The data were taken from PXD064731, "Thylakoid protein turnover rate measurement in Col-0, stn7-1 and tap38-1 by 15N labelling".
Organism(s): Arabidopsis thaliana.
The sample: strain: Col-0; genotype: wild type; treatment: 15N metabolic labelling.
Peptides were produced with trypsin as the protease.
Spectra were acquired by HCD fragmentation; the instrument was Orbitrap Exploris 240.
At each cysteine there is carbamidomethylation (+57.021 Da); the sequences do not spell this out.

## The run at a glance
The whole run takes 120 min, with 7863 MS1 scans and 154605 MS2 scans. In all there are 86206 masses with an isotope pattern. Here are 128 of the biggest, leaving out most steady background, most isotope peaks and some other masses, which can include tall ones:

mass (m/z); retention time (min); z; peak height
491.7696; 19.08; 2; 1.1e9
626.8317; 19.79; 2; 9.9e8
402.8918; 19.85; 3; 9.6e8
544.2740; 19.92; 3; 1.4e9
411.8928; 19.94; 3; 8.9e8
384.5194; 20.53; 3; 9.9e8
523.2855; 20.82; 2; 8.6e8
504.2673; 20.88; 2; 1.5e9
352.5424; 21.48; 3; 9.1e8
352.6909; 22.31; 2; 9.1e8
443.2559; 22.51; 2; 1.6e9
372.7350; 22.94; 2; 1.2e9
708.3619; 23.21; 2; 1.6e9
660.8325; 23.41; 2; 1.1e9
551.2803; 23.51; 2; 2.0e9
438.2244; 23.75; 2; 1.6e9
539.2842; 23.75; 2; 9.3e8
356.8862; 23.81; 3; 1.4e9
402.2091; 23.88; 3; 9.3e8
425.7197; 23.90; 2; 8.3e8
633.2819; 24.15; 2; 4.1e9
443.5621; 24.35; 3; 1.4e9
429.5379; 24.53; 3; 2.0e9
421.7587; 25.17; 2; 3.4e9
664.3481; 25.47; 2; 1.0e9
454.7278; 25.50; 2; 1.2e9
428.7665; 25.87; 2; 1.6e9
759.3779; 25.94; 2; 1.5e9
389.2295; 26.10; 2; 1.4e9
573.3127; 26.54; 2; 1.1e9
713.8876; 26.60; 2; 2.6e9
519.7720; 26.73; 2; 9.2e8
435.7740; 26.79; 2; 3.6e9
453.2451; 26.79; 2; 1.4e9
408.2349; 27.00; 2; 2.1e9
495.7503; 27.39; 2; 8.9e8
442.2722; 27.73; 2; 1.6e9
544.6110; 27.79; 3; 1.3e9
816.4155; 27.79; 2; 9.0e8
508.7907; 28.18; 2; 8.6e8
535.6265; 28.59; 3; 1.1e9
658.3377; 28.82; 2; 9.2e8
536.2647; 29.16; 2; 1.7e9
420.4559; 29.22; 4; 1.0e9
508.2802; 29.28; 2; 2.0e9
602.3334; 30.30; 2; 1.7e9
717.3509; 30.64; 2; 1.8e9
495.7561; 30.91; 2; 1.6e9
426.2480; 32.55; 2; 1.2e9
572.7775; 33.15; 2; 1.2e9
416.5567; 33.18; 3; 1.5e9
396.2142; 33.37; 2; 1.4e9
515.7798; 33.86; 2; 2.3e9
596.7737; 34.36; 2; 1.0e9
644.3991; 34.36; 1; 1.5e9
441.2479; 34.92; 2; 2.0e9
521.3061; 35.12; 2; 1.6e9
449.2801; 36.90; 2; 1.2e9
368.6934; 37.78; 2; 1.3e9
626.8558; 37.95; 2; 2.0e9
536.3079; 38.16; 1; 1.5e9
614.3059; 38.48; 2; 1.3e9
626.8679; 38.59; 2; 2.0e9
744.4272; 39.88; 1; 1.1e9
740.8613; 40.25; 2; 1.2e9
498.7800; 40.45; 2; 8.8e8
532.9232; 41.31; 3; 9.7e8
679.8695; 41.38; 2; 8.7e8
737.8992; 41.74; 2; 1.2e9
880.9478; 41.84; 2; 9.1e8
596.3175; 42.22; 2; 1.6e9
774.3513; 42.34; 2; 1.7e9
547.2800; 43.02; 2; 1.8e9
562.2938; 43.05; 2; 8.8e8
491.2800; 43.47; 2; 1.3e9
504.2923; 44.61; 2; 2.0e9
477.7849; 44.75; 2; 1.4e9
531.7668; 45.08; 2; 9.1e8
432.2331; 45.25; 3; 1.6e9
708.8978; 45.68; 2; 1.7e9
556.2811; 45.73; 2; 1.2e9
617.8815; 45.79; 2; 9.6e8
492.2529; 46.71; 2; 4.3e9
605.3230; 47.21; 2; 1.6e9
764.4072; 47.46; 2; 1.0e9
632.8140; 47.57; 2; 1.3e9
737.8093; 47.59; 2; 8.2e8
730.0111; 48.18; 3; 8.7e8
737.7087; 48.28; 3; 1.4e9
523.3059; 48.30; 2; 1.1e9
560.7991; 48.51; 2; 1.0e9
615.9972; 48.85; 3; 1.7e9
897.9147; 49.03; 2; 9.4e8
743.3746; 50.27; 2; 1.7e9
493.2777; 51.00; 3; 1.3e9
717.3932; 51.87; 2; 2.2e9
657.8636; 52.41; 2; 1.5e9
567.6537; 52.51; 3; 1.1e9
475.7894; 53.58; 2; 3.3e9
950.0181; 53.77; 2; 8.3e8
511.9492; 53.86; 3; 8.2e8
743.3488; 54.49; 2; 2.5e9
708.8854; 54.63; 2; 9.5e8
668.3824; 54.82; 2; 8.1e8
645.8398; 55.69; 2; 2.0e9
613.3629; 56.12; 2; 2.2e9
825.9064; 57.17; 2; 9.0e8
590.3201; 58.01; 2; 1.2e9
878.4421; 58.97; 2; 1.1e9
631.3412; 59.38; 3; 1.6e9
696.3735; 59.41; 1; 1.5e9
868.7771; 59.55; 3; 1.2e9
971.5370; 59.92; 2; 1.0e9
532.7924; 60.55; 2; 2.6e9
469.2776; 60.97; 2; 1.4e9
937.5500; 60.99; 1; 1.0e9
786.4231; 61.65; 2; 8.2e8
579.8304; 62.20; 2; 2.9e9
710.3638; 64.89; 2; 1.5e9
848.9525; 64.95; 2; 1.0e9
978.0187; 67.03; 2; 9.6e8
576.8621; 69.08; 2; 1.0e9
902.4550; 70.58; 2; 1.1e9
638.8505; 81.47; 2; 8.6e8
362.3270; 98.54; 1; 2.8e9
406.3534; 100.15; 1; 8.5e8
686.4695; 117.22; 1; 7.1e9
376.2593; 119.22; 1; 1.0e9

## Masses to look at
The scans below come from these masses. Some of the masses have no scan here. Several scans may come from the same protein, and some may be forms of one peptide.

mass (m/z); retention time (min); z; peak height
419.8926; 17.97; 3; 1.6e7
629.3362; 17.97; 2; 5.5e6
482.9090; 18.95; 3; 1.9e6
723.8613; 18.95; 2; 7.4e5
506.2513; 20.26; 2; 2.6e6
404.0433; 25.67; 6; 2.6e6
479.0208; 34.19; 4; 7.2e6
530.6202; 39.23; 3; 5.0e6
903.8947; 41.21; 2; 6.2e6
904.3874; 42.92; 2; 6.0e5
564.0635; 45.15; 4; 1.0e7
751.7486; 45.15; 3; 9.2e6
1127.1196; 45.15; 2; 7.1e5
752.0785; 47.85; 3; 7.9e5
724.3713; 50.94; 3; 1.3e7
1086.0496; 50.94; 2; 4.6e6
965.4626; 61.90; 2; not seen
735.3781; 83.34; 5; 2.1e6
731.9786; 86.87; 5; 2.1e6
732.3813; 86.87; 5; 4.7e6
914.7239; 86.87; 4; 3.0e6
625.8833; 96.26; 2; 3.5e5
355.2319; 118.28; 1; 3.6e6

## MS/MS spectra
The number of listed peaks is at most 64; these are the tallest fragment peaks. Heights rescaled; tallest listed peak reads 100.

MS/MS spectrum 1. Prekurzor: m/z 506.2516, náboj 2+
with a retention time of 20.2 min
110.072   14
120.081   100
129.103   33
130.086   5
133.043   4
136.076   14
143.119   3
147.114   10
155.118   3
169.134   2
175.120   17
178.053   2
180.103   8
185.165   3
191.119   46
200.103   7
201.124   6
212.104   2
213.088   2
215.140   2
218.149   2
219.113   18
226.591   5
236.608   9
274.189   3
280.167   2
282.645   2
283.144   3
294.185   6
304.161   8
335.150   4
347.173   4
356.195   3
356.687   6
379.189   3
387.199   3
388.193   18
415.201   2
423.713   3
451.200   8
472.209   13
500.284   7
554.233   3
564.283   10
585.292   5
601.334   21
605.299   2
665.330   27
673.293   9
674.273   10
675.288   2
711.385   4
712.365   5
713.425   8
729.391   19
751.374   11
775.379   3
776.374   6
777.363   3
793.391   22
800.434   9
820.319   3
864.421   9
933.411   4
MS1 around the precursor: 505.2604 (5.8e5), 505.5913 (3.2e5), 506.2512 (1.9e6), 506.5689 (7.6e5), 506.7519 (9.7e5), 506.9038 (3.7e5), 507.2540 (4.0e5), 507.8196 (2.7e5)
Annotated peaks:
y1 175.120
y2 304.161
y3 451.200
y4 564.283
y4++ 282.645
y5 665.330
y6 793.391
y7 864.421
b2 219.113
b3 347.173
y3-CH4SO 387.199
y4-CH4SO 500.284
y5-CH4SO 601.334
y6-CH4SO 729.391
y6-H2O 775.379
y6-H2O++ 388.193
y7-CH4SO 800.434
y7-H2O++ 423.713
a2 191.119
internal-AQ 200.103
internal-TL 215.140
immonium F 120.081
Ranked matches:
#1 FAQTLM(ox)ER | confident, 99%
Source protein: Serine hydroxymethyltransferase 1, mitochondrial (SHM1, Q9SZJ5)

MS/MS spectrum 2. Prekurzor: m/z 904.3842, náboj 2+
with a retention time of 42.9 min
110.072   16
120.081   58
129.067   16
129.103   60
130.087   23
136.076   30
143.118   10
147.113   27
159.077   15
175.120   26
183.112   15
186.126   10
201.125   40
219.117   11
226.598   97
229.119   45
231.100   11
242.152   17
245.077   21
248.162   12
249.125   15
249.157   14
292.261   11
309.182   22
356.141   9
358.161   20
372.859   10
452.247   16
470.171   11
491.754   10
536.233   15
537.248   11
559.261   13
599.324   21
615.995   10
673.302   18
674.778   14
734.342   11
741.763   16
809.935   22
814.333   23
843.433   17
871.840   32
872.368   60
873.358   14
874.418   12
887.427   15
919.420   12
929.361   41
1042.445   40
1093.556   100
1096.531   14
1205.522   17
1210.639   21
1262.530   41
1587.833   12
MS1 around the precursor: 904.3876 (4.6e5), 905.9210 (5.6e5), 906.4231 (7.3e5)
Annotated peaks:
y1 147.113
y6 814.333
y7 929.361
y8 1042.445
y10 1262.530
b2 229.119
b3 358.161
y1-H2O 129.103
y1-NH3 130.087
a2 201.125
immonium Y 136.076
Ranked matches:
#1 LDESTGYIDYDQ(deam)MEK | fairly confident, 95%
Source protein: Serine hydroxymethyltransferase 1, mitochondrial (SHM1, Q9SZJ5)

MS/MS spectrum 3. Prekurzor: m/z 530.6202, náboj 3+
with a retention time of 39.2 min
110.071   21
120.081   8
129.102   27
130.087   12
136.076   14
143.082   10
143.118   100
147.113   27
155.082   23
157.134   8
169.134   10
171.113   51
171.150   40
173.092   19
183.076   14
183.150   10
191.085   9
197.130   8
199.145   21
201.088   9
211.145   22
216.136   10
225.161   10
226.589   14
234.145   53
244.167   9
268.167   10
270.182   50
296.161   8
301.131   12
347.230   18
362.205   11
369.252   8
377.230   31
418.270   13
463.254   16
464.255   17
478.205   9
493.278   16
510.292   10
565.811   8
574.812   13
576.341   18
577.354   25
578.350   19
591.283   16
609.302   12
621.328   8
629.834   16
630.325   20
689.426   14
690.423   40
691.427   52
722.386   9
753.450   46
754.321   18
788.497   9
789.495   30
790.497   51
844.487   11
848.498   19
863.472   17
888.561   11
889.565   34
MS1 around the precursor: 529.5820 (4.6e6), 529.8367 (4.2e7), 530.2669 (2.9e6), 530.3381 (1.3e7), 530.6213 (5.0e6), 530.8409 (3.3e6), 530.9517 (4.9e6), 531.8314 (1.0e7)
Annotated peaks:
y1 147.113
y2 234.145
y3 347.230
y4 418.270
y8 848.498
y9++ 493.278
y10++ 574.812
b2 201.088
y1-H2O 129.102
y1-NH3 130.087
y2-H2O 216.136
y10-H2O++ 565.811
y11-H2O++ 629.834
y11-NH3++ 630.325
y13-NH3++ 722.386
b2-H2O 183.076
b3-H2O 296.161
a2 173.092
immonium H 110.071
immonium Y 136.076
Ranked matches:
#1 EAIQYHSMVLAISK | confident, 99%
Source protein: Protein FLUORESCENT IN BLUE LIGHT, chloroplastic (FLU, Q940U6)
Probably mixed in: GIVVLITSQK, charge 2, m/z 529.34; its peaks: b2 171.113, b3 270.182, y3 362.205, b4 369.252, y4 463.254, y5 576.341, y6 689.426

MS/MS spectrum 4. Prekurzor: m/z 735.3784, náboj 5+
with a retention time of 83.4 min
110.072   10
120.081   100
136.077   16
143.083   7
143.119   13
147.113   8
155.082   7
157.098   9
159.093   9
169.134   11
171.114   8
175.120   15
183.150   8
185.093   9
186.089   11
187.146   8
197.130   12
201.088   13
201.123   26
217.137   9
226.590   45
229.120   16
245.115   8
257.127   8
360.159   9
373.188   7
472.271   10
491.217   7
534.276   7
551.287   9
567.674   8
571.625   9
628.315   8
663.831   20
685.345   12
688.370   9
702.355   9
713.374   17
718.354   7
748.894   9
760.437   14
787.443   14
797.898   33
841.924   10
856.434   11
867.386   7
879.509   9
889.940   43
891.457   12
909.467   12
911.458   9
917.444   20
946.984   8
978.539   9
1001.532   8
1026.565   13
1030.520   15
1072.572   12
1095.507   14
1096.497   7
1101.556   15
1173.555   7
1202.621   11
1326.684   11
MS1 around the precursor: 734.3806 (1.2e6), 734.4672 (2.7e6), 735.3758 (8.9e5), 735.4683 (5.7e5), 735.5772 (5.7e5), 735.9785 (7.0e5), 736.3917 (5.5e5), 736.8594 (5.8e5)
Annotated peaks:
y1 147.113
y6 688.370
y7 787.443
y9 1001.532
y10 1072.572
y14++ 797.898
y16++ 889.940
b2 171.114
b13++ 663.831
b14++ 713.374
b15++ 748.894
b17++ 841.924
b18++ 891.457
a2 143.119
internal-PFD 360.159
immonium H 110.072
immonium F 120.081
immonium Y 136.077
Ranked matches:
#1 AVM(ox)LADMAHISGLVAAN(deam)VIPSPFDYADVVTTTTHK | tentative, 60%
#2 AVMLADM(ox)AHISGLVAANVIPSPFDYADVVTTTTHK at M+1 | doubtful, 15%
#3 AVM(ox)LADMAHISGLVAANVIPSPFDYADVVTTTTHK at M+1 | doubtful, 10%
Source protein: Serine hydroxymethyltransferase 1, mitochondrial (SHM1, Q9SZJ5)

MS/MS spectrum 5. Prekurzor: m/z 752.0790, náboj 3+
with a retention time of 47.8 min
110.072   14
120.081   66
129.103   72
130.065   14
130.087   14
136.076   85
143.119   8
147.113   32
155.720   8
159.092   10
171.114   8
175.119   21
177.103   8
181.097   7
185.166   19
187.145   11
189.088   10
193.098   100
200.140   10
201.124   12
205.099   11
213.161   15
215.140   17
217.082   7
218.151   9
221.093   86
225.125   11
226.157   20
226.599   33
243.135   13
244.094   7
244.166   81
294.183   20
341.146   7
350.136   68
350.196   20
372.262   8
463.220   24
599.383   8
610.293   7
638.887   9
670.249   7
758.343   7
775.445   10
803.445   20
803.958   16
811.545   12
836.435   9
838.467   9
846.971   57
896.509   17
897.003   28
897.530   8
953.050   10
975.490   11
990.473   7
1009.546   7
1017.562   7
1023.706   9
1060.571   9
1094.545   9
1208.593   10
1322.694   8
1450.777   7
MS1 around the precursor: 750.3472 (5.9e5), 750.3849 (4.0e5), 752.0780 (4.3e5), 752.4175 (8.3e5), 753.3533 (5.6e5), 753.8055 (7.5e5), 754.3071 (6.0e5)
Annotated peaks:
y1 147.113
y2 244.166
y3 372.262
y5 599.383
y7 811.545
y9 1023.706
y15++ 803.445
y16++ 846.971
y17++ 896.509
y18++ 953.050
y19++ 1017.562
b2 221.093
b3 350.136
b4 463.220
y1-H2O 129.103
y1-NH3 130.087
y2-H2O 226.157
y16-NH3++ 838.467
a2 193.098
internal-LV-CO 185.166
internal-TD-CO 189.088
internal-LV 213.161
internal-EL-CO 215.140
internal-TD 217.082
internal-EL-H2O 225.125
internal-EL 243.135
immonium H 110.072
immonium Y 136.076
y17++ iso1 897.003
Ranked matches:
#1 GYELVSGGTDN(deam)HLVLVNLKPK | fairly confident, 90%
Source protein: Serine hydroxymethyltransferase 1, mitochondrial (SHM1, Q9SZJ5)

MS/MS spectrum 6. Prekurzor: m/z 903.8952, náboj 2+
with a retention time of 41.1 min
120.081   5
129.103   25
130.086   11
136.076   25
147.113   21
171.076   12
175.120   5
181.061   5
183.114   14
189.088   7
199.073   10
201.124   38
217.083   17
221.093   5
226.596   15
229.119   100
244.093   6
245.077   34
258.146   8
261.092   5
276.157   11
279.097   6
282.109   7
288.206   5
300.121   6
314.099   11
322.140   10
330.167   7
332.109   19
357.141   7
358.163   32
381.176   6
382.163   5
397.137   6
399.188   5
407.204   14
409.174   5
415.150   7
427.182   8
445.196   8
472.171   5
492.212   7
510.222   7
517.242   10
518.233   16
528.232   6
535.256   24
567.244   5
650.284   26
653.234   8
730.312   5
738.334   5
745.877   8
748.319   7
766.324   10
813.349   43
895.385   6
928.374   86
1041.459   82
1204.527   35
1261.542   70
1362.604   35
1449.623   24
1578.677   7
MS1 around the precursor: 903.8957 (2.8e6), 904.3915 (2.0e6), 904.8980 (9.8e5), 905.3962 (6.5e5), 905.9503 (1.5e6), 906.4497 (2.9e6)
Compared with scan 2, the neutral mass is about 0.98 Da lighter. Recurring here: scan 2's b2, b3 and y1. Shifted by that mass: scan 2's y6 to 813.349, y7 to 928.374, y8 to 1041.459, y10 to 1261.542.
Annotated peaks:
y1 147.113
y2 276.157
y4 535.256
y5 650.284
y6 813.349
y7 928.374
y8 1041.459
y9 1204.527
y10 1261.542
y11 1362.604
y12 1449.623
y13 1578.677
b2 229.119
b3 358.163
b4 445.196
b7 766.324
y1-H2O 129.103
y1-NH3 130.086
y2-H2O 258.146
y4-H2O 517.242
y4-NH3 518.233
b4-H2O 427.182
b5-H2O 528.232
b7-H2O 748.319
a2 201.124
a3 330.167
a7 738.334
parent-NH3++ 895.385
internal-ST-H2O 171.076
internal-ST 189.088
internal-ES-H2O 199.073
internal-ES 217.083
internal-GY 221.093
internal-DQ 244.093
internal-DE 245.077
internal-ME 261.092
internal-DY 279.097
internal-DES-H2O 314.099
internal-TGY 322.140
internal-DES 332.109
internal-STGY 409.174
immonium Y 136.076
Ranked matches:
#1 LDESTGYIDYDQMEK | confident, 99%
Source protein: Serine hydroxymethyltransferase 1, mitochondrial (SHM1, Q9SZJ5)

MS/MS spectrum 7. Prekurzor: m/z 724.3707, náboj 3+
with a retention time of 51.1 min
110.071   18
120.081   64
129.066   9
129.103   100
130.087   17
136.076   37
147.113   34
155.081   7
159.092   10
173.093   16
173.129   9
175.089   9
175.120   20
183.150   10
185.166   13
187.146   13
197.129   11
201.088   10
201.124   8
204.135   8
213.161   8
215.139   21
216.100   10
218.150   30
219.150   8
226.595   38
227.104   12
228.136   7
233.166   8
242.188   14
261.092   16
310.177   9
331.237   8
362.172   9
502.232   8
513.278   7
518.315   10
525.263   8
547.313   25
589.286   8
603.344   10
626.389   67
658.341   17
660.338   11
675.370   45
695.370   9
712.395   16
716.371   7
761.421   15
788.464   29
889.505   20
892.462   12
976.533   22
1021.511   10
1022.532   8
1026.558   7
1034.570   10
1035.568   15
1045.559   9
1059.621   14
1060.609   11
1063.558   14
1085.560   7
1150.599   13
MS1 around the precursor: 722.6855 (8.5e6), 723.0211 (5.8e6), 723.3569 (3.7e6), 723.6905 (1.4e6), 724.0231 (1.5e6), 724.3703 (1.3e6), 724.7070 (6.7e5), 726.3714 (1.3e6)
Annotated peaks:
y1 147.113
y2 218.150
y3 331.237
y5 547.313
y6 675.370
y7 788.464
y8 889.505
y9 976.533
y10 1063.558
y11 1150.599
b2 242.188
b5 603.344
b7 761.421
b8 892.462
b9 1021.511
y1-H2O 129.103
y1-NH3 130.087
y2-NH3 201.124
y6-NH3 658.341
y10-H2O 1045.559
b11-H2O++ 589.286
internal-DFV 362.172
immonium F 120.081
Ranked matches:
#1 LKDFVSAMESSSTIQSEIAK | confident, 99%
Source protein: Serine hydroxymethyltransferase 1, mitochondrial (SHM1, Q9SZJ5)

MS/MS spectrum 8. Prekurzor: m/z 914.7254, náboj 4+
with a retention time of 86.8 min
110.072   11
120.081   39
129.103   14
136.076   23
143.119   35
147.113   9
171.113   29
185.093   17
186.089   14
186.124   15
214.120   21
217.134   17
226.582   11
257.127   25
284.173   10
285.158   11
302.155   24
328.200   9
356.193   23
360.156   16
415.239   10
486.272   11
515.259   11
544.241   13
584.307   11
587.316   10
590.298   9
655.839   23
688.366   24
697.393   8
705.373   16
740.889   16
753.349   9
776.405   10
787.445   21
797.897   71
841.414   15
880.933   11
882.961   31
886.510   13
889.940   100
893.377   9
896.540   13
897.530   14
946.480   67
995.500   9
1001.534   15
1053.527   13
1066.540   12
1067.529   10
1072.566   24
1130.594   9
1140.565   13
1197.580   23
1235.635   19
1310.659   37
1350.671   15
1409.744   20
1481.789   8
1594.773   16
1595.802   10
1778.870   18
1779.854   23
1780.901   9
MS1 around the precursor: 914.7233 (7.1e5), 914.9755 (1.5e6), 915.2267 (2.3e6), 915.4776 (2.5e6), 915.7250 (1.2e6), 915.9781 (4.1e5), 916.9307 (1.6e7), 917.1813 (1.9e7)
Annotated peaks:
y1 147.113
y2 284.173
y5 587.316
y6 688.366
y7 787.445
y8 886.510
y9 1001.534
y10 1072.566
y11 1235.635
y12 1350.671
y14 1594.773
y14++ 797.897
y15++ 841.414
y16 1778.870
y16++ 889.940
y17++ 946.480
b2 171.113
b3 302.155
b4 415.239
b5 486.272
b10 1053.527
b11 1140.565
b12 1197.580
b13 1310.659
b13++ 655.839
b14 1409.744
b14++ 705.373
b15++ 740.889
b16++ 776.405
b18++ 882.961
y1-H2O 129.103
y5-H2O++ 285.158
y16-H2O++ 880.933
b12-H2O++ 590.298
a2 143.119
internal-PS 185.093
internal-AN 186.089
internal-NV-CO 186.124
internal-NV 214.120
internal-AAN 257.127
internal-VAAN 356.193
internal-PFD 360.156
internal-PSPFD 544.241
immonium H 110.072
immonium F 120.081
immonium Y 136.076
Ranked matches:
#1 AVMLADMAHISGLVAANVIPSPFDYADVVTTTTHK | confident, 99%
Source protein: Serine hydroxymethyltransferase 1, mitochondrial (SHM1, Q9SZJ5)

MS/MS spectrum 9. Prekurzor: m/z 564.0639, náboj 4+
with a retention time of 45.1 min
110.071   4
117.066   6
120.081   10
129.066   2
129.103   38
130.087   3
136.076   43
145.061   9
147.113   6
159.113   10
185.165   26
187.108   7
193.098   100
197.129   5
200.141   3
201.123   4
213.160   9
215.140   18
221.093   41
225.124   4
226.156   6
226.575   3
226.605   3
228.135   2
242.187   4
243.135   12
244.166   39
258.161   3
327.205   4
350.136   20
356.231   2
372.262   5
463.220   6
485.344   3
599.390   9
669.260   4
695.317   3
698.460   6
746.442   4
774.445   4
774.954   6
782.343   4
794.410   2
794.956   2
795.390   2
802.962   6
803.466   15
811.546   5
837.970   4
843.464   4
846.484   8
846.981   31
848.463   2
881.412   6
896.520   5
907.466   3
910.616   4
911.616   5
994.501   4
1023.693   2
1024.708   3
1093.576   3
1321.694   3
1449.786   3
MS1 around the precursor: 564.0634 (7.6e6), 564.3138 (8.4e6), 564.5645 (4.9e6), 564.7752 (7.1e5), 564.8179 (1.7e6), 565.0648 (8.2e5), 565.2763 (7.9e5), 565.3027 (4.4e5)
Relative to scan 5, the neutral mass is about 0.99 Da lighter. Shared peaks include scan 5's b3, b4, y1, y2, y3, y5, y7 and y9. Moved by the same mass, divided by the ion's charge: that scan's y15++ to 802.962, y16++ to 846.484.
Annotated peaks:
y1 147.113
y2 244.166
y3 372.262
y4 485.344
y5 599.390
y6 698.460
y7 811.546
y8 910.616
y9 1023.693
y14++ 774.445
y15++ 802.962
y16++ 846.484
b2 221.093
b3 350.136
b4 463.220
y1-H2O 129.103
y1-NH3 130.087
y2-H2O 226.156
y16-NH3++ 837.970
a2 193.098
internal-SG-CO 117.066
internal-SG 145.061
internal-VS-CO 159.113
internal-LV-CO 185.165
internal-VS 187.108
internal-NL-CO 200.141
internal-LV 213.160
internal-EL-CO 215.140
internal-EL-H2O 225.124
internal-NL 228.135
internal-LK 242.187
internal-EL 243.135
internal-LVN 327.205
internal-NLK 356.231
immonium H 110.071
immonium Y 136.076
y8 iso1 911.616
Ranked matches:
#1 GYELVSGGTDNHLVLVNLKPK | confident, 99%
Source protein: Serine hydroxymethyltransferase 1, mitochondrial (SHM1, Q9SZJ5)

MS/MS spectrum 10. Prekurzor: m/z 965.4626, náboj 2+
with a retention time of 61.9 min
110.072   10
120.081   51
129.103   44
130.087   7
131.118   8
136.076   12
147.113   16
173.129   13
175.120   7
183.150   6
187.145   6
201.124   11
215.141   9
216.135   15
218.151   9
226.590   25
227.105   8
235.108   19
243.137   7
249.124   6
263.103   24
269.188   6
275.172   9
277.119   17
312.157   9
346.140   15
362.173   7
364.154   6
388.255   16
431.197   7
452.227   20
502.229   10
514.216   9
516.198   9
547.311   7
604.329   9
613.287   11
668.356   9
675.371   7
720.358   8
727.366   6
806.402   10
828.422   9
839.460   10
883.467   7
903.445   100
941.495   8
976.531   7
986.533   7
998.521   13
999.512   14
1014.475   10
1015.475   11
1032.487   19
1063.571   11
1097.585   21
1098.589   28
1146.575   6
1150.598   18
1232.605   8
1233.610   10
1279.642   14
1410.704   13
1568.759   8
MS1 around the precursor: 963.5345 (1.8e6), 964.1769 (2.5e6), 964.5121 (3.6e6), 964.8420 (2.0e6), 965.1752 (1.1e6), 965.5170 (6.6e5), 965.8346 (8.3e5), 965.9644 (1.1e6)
Against scan 7, this peptide measures about 241.18 Da lighter. Shared peaks include scan 7's y1, y2, y5, y6, y9, y10 and y11. Moved by the same mass: that scan's b5 to 362.173 (b3 here).
Annotated peaks:
y1 147.113
y2 218.151
y5 547.311
y6 675.371
y9 976.531
y10 1063.571
y11 1150.598
y12 1279.642
y15 1568.759
b2 263.103
b3 362.173
y1-H2O 129.103
y1-NH3 130.087
y2-NH3 201.124
b4-H2O 431.197
b5-H2O 502.229
a2 235.108
immonium F 120.081
Ranked matches:
#1 DFVSAMESSSTIQSEIAK | confident, 99%
Source protein: Serine hydroxymethyltransferase 1, mitochondrial (SHM1, Q9SZJ5)

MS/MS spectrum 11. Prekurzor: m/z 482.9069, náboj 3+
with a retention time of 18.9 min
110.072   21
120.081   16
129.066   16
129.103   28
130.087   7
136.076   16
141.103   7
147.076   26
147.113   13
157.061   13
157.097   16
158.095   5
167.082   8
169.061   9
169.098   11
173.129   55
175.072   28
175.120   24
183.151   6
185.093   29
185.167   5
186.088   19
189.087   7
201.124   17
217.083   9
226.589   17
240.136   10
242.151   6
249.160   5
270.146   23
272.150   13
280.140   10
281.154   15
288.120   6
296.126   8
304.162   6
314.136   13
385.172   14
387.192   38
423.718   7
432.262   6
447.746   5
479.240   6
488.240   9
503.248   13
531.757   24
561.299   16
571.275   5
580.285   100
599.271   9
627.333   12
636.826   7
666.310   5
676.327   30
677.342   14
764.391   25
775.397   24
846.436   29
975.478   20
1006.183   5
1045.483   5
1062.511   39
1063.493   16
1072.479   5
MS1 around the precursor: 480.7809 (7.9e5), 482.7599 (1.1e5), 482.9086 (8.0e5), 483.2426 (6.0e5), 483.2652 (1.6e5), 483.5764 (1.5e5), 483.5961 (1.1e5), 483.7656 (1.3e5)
Annotated peaks:
y1 175.120
y2 304.162
y3 432.262
y4 561.299
y4++ 281.154
y5 676.327
y6 775.397
y7 846.436
y7++ 423.718
y8 975.478
y8++ 488.240
y9 1062.511
y9++ 531.757
y10++ 580.285
y10+++ 387.192
y11++ 636.826
b2 175.072
y1-NH3 158.095
y4-H2O++ 272.150
y8-H2O++ 479.240
y9-NH3 1045.483
y10-H2O++ 571.275
b2-H2O 157.061
b3-H2O 270.146
a2 147.076
internal-PS-CO 157.097
internal-PS-H2O 167.082
internal-SL-CO 173.129
internal-PS 185.093
internal-SE-CO 189.087
internal-SL 201.124
internal-SE 217.083
internal-SEA 288.120
internal-PSE-H2O 296.126
internal-PSE 314.136
internal-PSEA 385.172
internal-PSEAVD 599.271
Ranked matches:
#1 SSLPSEAVDEKER | confident, 99%
Source protein: Serine hydroxymethyltransferase 1, mitochondrial (SHM1, Q9SZJ5)

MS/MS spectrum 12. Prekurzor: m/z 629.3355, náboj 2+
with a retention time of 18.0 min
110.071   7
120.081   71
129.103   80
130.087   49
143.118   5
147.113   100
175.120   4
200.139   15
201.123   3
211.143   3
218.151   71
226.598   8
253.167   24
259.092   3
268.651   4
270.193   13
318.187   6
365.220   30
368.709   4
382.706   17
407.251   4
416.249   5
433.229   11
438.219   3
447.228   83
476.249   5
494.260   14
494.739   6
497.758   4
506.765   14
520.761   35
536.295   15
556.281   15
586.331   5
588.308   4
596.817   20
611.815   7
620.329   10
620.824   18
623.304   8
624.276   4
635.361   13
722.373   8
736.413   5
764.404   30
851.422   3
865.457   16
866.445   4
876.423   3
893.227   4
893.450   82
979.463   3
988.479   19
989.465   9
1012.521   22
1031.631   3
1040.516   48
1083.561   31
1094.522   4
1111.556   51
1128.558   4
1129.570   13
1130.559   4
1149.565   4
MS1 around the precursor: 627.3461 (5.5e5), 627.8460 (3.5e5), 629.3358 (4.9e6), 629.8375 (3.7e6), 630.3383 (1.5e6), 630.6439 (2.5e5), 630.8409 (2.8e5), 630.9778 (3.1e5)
Annotated peaks:
y1 147.113
y2 218.151
y3 365.220
y4 494.260
y5 623.304
y6 722.373
y7 851.422
y8 988.479
y8++ 494.739
b2 270.193
b3 407.251
b4 536.295
b5 635.361
b5++ 318.187
b6 764.404
b6++ 382.706
b7 893.450
b7++ 447.228
b8 1040.516
b8++ 520.761
b9 1111.556
b9++ 556.281
y1-H2O 129.103
y1-NH3 130.087
y2-H2O 200.139
y2-NH3 201.123
y4-H2O 476.249
b2-NH3 253.167
b7-NH3 876.423
b7-H2O++ 438.219
b9-NH3 1094.522
a6 736.413
a7 865.457
a8 1012.521
a9 1083.561
parent-H2O++ 620.329
parent-NH3++ 620.824
internal-EE 259.092
immonium H 110.071
immonium F 120.081
Ranked matches:
#1 LRHEVEEFAK | confident, 99%
Source protein: Serine hydroxymethyltransferase 1, mitochondrial (SHM1, Q9SZJ5)

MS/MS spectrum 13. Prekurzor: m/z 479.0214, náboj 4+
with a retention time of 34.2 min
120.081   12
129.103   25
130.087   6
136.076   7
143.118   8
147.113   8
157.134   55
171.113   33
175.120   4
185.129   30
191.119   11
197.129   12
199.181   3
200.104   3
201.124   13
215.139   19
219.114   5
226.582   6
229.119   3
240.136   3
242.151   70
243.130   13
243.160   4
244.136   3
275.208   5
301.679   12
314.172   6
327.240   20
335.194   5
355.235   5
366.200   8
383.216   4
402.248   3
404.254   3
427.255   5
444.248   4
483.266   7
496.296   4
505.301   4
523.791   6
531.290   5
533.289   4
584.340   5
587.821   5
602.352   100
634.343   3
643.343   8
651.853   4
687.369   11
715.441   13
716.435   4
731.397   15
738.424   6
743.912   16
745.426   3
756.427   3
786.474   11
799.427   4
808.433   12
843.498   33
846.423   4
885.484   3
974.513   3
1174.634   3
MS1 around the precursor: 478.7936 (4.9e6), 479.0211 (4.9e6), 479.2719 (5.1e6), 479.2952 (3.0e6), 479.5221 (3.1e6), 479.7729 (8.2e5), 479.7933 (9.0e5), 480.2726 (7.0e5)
Annotated peaks:
y1 147.113
y2 275.208
y3 404.254
y4 533.289
y5 634.343
y6 731.397
y6++ 366.200
y7 846.423
y8 974.513
y10 1174.634
y10++ 587.821
y11++ 651.853
y12++ 687.369
y13++ 743.912
y14++ 808.433
b2 185.129
b4 427.255
y1-H2O 129.103
y1-NH3 130.087
y11-NH3++ 643.343
y14-H2O++ 799.427
a2 157.134
internal-ALE 314.172
internal-SLKD 444.248
Ranked matches:
#1 IALELAQSLKDPTEEKK | confident, 99%
Source protein: Protein FLUORESCENT IN BLUE LIGHT, chloroplastic (FLU, Q940U6)

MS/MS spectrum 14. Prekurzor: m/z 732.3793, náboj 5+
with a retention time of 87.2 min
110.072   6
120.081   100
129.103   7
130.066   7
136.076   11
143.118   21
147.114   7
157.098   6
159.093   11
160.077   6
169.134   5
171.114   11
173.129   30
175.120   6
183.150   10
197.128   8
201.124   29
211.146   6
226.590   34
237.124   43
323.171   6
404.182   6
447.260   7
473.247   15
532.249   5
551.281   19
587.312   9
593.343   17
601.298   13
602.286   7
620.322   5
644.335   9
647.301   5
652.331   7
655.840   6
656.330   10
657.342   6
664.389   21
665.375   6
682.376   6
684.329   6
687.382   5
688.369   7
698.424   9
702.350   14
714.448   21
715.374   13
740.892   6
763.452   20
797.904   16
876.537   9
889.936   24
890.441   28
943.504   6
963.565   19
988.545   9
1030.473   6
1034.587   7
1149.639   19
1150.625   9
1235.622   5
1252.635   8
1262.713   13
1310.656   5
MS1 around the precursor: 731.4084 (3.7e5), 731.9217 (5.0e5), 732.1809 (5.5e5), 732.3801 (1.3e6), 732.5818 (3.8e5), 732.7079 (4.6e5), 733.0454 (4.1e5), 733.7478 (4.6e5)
Annotated peaks:
y1 147.114
y5 587.312
y6 688.369
y11 1235.622
y14++ 797.904
y16++ 889.936
y19+++ 702.350
b2 171.114
b6 601.298
b13 1310.656
b13++ 655.840
b15++ 740.892
y1-H2O 129.103
a2 143.118
immonium H 110.072
immonium F 120.081
immonium Y 136.076
y16++ iso1 890.441
Ranked matches:
#1 AVMLADMAHISGLVAANVIPSPFDYADVVTTTTHK at M+2 | leaning, 75%
#2 AVMLADMAHISGLVAAN(deam)VIPSPFDYADVVTTTTHK at M+1 | doubtful, 15%
Source protein: Serine hydroxymethyltransferase 1, mitochondrial (SHM1, Q9SZJ5)

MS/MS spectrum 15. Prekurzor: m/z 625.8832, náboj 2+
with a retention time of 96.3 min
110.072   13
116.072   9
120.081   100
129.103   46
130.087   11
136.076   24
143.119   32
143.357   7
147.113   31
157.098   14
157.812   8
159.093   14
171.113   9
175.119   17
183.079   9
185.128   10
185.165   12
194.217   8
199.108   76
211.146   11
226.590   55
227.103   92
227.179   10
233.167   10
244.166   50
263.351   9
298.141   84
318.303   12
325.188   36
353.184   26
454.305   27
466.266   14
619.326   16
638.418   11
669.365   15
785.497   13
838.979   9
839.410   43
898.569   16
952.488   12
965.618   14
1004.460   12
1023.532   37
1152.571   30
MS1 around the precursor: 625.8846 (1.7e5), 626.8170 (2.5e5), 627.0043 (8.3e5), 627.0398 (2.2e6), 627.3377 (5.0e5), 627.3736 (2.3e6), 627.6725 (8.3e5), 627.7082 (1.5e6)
Annotated peaks:
y1 147.113
y2 244.166
y4 454.305
y6 638.418
y7 785.497
y8 898.569
b2 183.079
b4 353.184
b5 466.266
y1-H2O 129.103
y1-NH3 130.087
a4 325.188
immonium F 120.081
Ranked matches:
#1 (pyro)-QAGILFAIPIPK | confident, 99%
Source protein: Pseudouridine-5'-phosphate glycosidase (PUMY, Q84K35)

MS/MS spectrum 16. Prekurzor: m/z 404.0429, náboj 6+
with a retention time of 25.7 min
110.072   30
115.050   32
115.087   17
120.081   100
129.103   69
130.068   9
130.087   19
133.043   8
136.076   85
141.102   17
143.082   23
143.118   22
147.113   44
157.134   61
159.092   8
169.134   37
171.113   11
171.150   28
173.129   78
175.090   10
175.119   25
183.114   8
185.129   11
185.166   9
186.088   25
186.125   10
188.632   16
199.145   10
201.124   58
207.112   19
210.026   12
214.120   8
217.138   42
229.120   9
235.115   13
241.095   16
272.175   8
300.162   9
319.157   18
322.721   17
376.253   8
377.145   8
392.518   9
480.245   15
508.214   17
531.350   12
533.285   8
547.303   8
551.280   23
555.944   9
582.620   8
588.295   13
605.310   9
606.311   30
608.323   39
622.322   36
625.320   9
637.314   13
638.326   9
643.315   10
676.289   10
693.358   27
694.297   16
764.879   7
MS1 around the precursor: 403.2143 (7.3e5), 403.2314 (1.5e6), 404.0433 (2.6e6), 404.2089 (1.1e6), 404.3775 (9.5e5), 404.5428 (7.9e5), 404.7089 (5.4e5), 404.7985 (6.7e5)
Annotated peaks:
y1 147.113
y3 376.253
y3++ 188.632
y14++ 764.879
y15+++ 555.944
y16+++ 588.295
y1-H2O 129.103
y1-NH3 130.087
a2 217.138
immonium H 110.072
immonium Y 136.076
Ranked matches:
#1 IMALDLPHGGHLSHGYQTDTKK | tentative, 60%
#2 anything else | tentative, 40%
Source protein: Serine hydroxymethyltransferase 1, mitochondrial (SHM1, Q9SZJ5) (or a close relative), if the peptide is right

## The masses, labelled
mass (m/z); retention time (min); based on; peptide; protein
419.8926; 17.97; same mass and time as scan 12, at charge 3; LRHEVEEFAK; SHM1
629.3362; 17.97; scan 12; LRHEVEEFAK; SHM1
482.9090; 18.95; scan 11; SSLPSEAVDEKER; SHM1
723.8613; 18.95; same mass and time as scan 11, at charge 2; SSLPSEAVDEKER; SHM1
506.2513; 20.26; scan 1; FAQTLM(ox)ER; SHM1
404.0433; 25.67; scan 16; IMALDLPHGGHLSHGYQTDTKK (uncertain); SHM1 (or a close relative), if the peptide is right
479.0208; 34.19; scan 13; IALELAQSLKDPTEEKK; FLU
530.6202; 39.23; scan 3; EAIQYHSMVLAISK; FLU
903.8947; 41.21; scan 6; LDESTGYIDYDQMEK; SHM1
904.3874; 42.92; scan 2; LDESTGYIDYDQ(deam)MEK; SHM1
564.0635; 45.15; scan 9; GYELVSGGTDNHLVLVNLKPK; SHM1
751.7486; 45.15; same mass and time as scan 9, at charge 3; GYELVSGGTDNHLVLVNLKPK; SHM1
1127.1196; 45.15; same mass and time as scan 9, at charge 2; GYELVSGGTDNHLVLVNLKPK; SHM1
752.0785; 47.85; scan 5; GYELVSGGTDN(deam)HLVLVNLKPK; SHM1
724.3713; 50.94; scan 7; LKDFVSAMESSSTIQSEIAK; SHM1
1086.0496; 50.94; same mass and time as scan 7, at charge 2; LKDFVSAMESSSTIQSEIAK; SHM1
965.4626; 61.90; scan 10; DFVSAMESSSTIQSEIAK; SHM1
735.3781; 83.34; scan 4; AVM(ox)LADMAHISGLVAAN(deam)VIPSPFDYADVVTTTTHK (modification uncertain); SHM1
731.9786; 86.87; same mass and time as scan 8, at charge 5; AVMLADMAHISGLVAANVIPSPFDYADVVTTTTHK; SHM1
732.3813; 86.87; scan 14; AVMLADMAHISGLVAANVIPSPFDYADVVTTTTHK at M+2 (uncertain); SHM1
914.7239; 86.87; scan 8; AVMLADMAHISGLVAANVIPSPFDYADVVTTTTHK; SHM1
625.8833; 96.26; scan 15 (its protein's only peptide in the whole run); (pyro)-QAGILFAIPIPK; PUMY (rests on one peptide)
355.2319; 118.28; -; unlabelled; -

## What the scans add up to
- Scans 1, 2, 4, 5, 6, 7, 8, 9, 10, 11, 12 and 14: 8 peptides of Serine hydroxymethyltransferase 1, mitochondrial (SHM1, Q9SZJ5). These scans cover residues 30-42, 203-217, 252-286, 366-394 and 472-501 of its 517 residues. Scan 16 may belong here too.
- Scans 3 and 13: 2 peptides of Protein FLUORESCENT IN BLUE LIGHT, chloroplastic (FLU, Q940U6). These scans cover residues 228-244 and 261-274 of its 316 residues.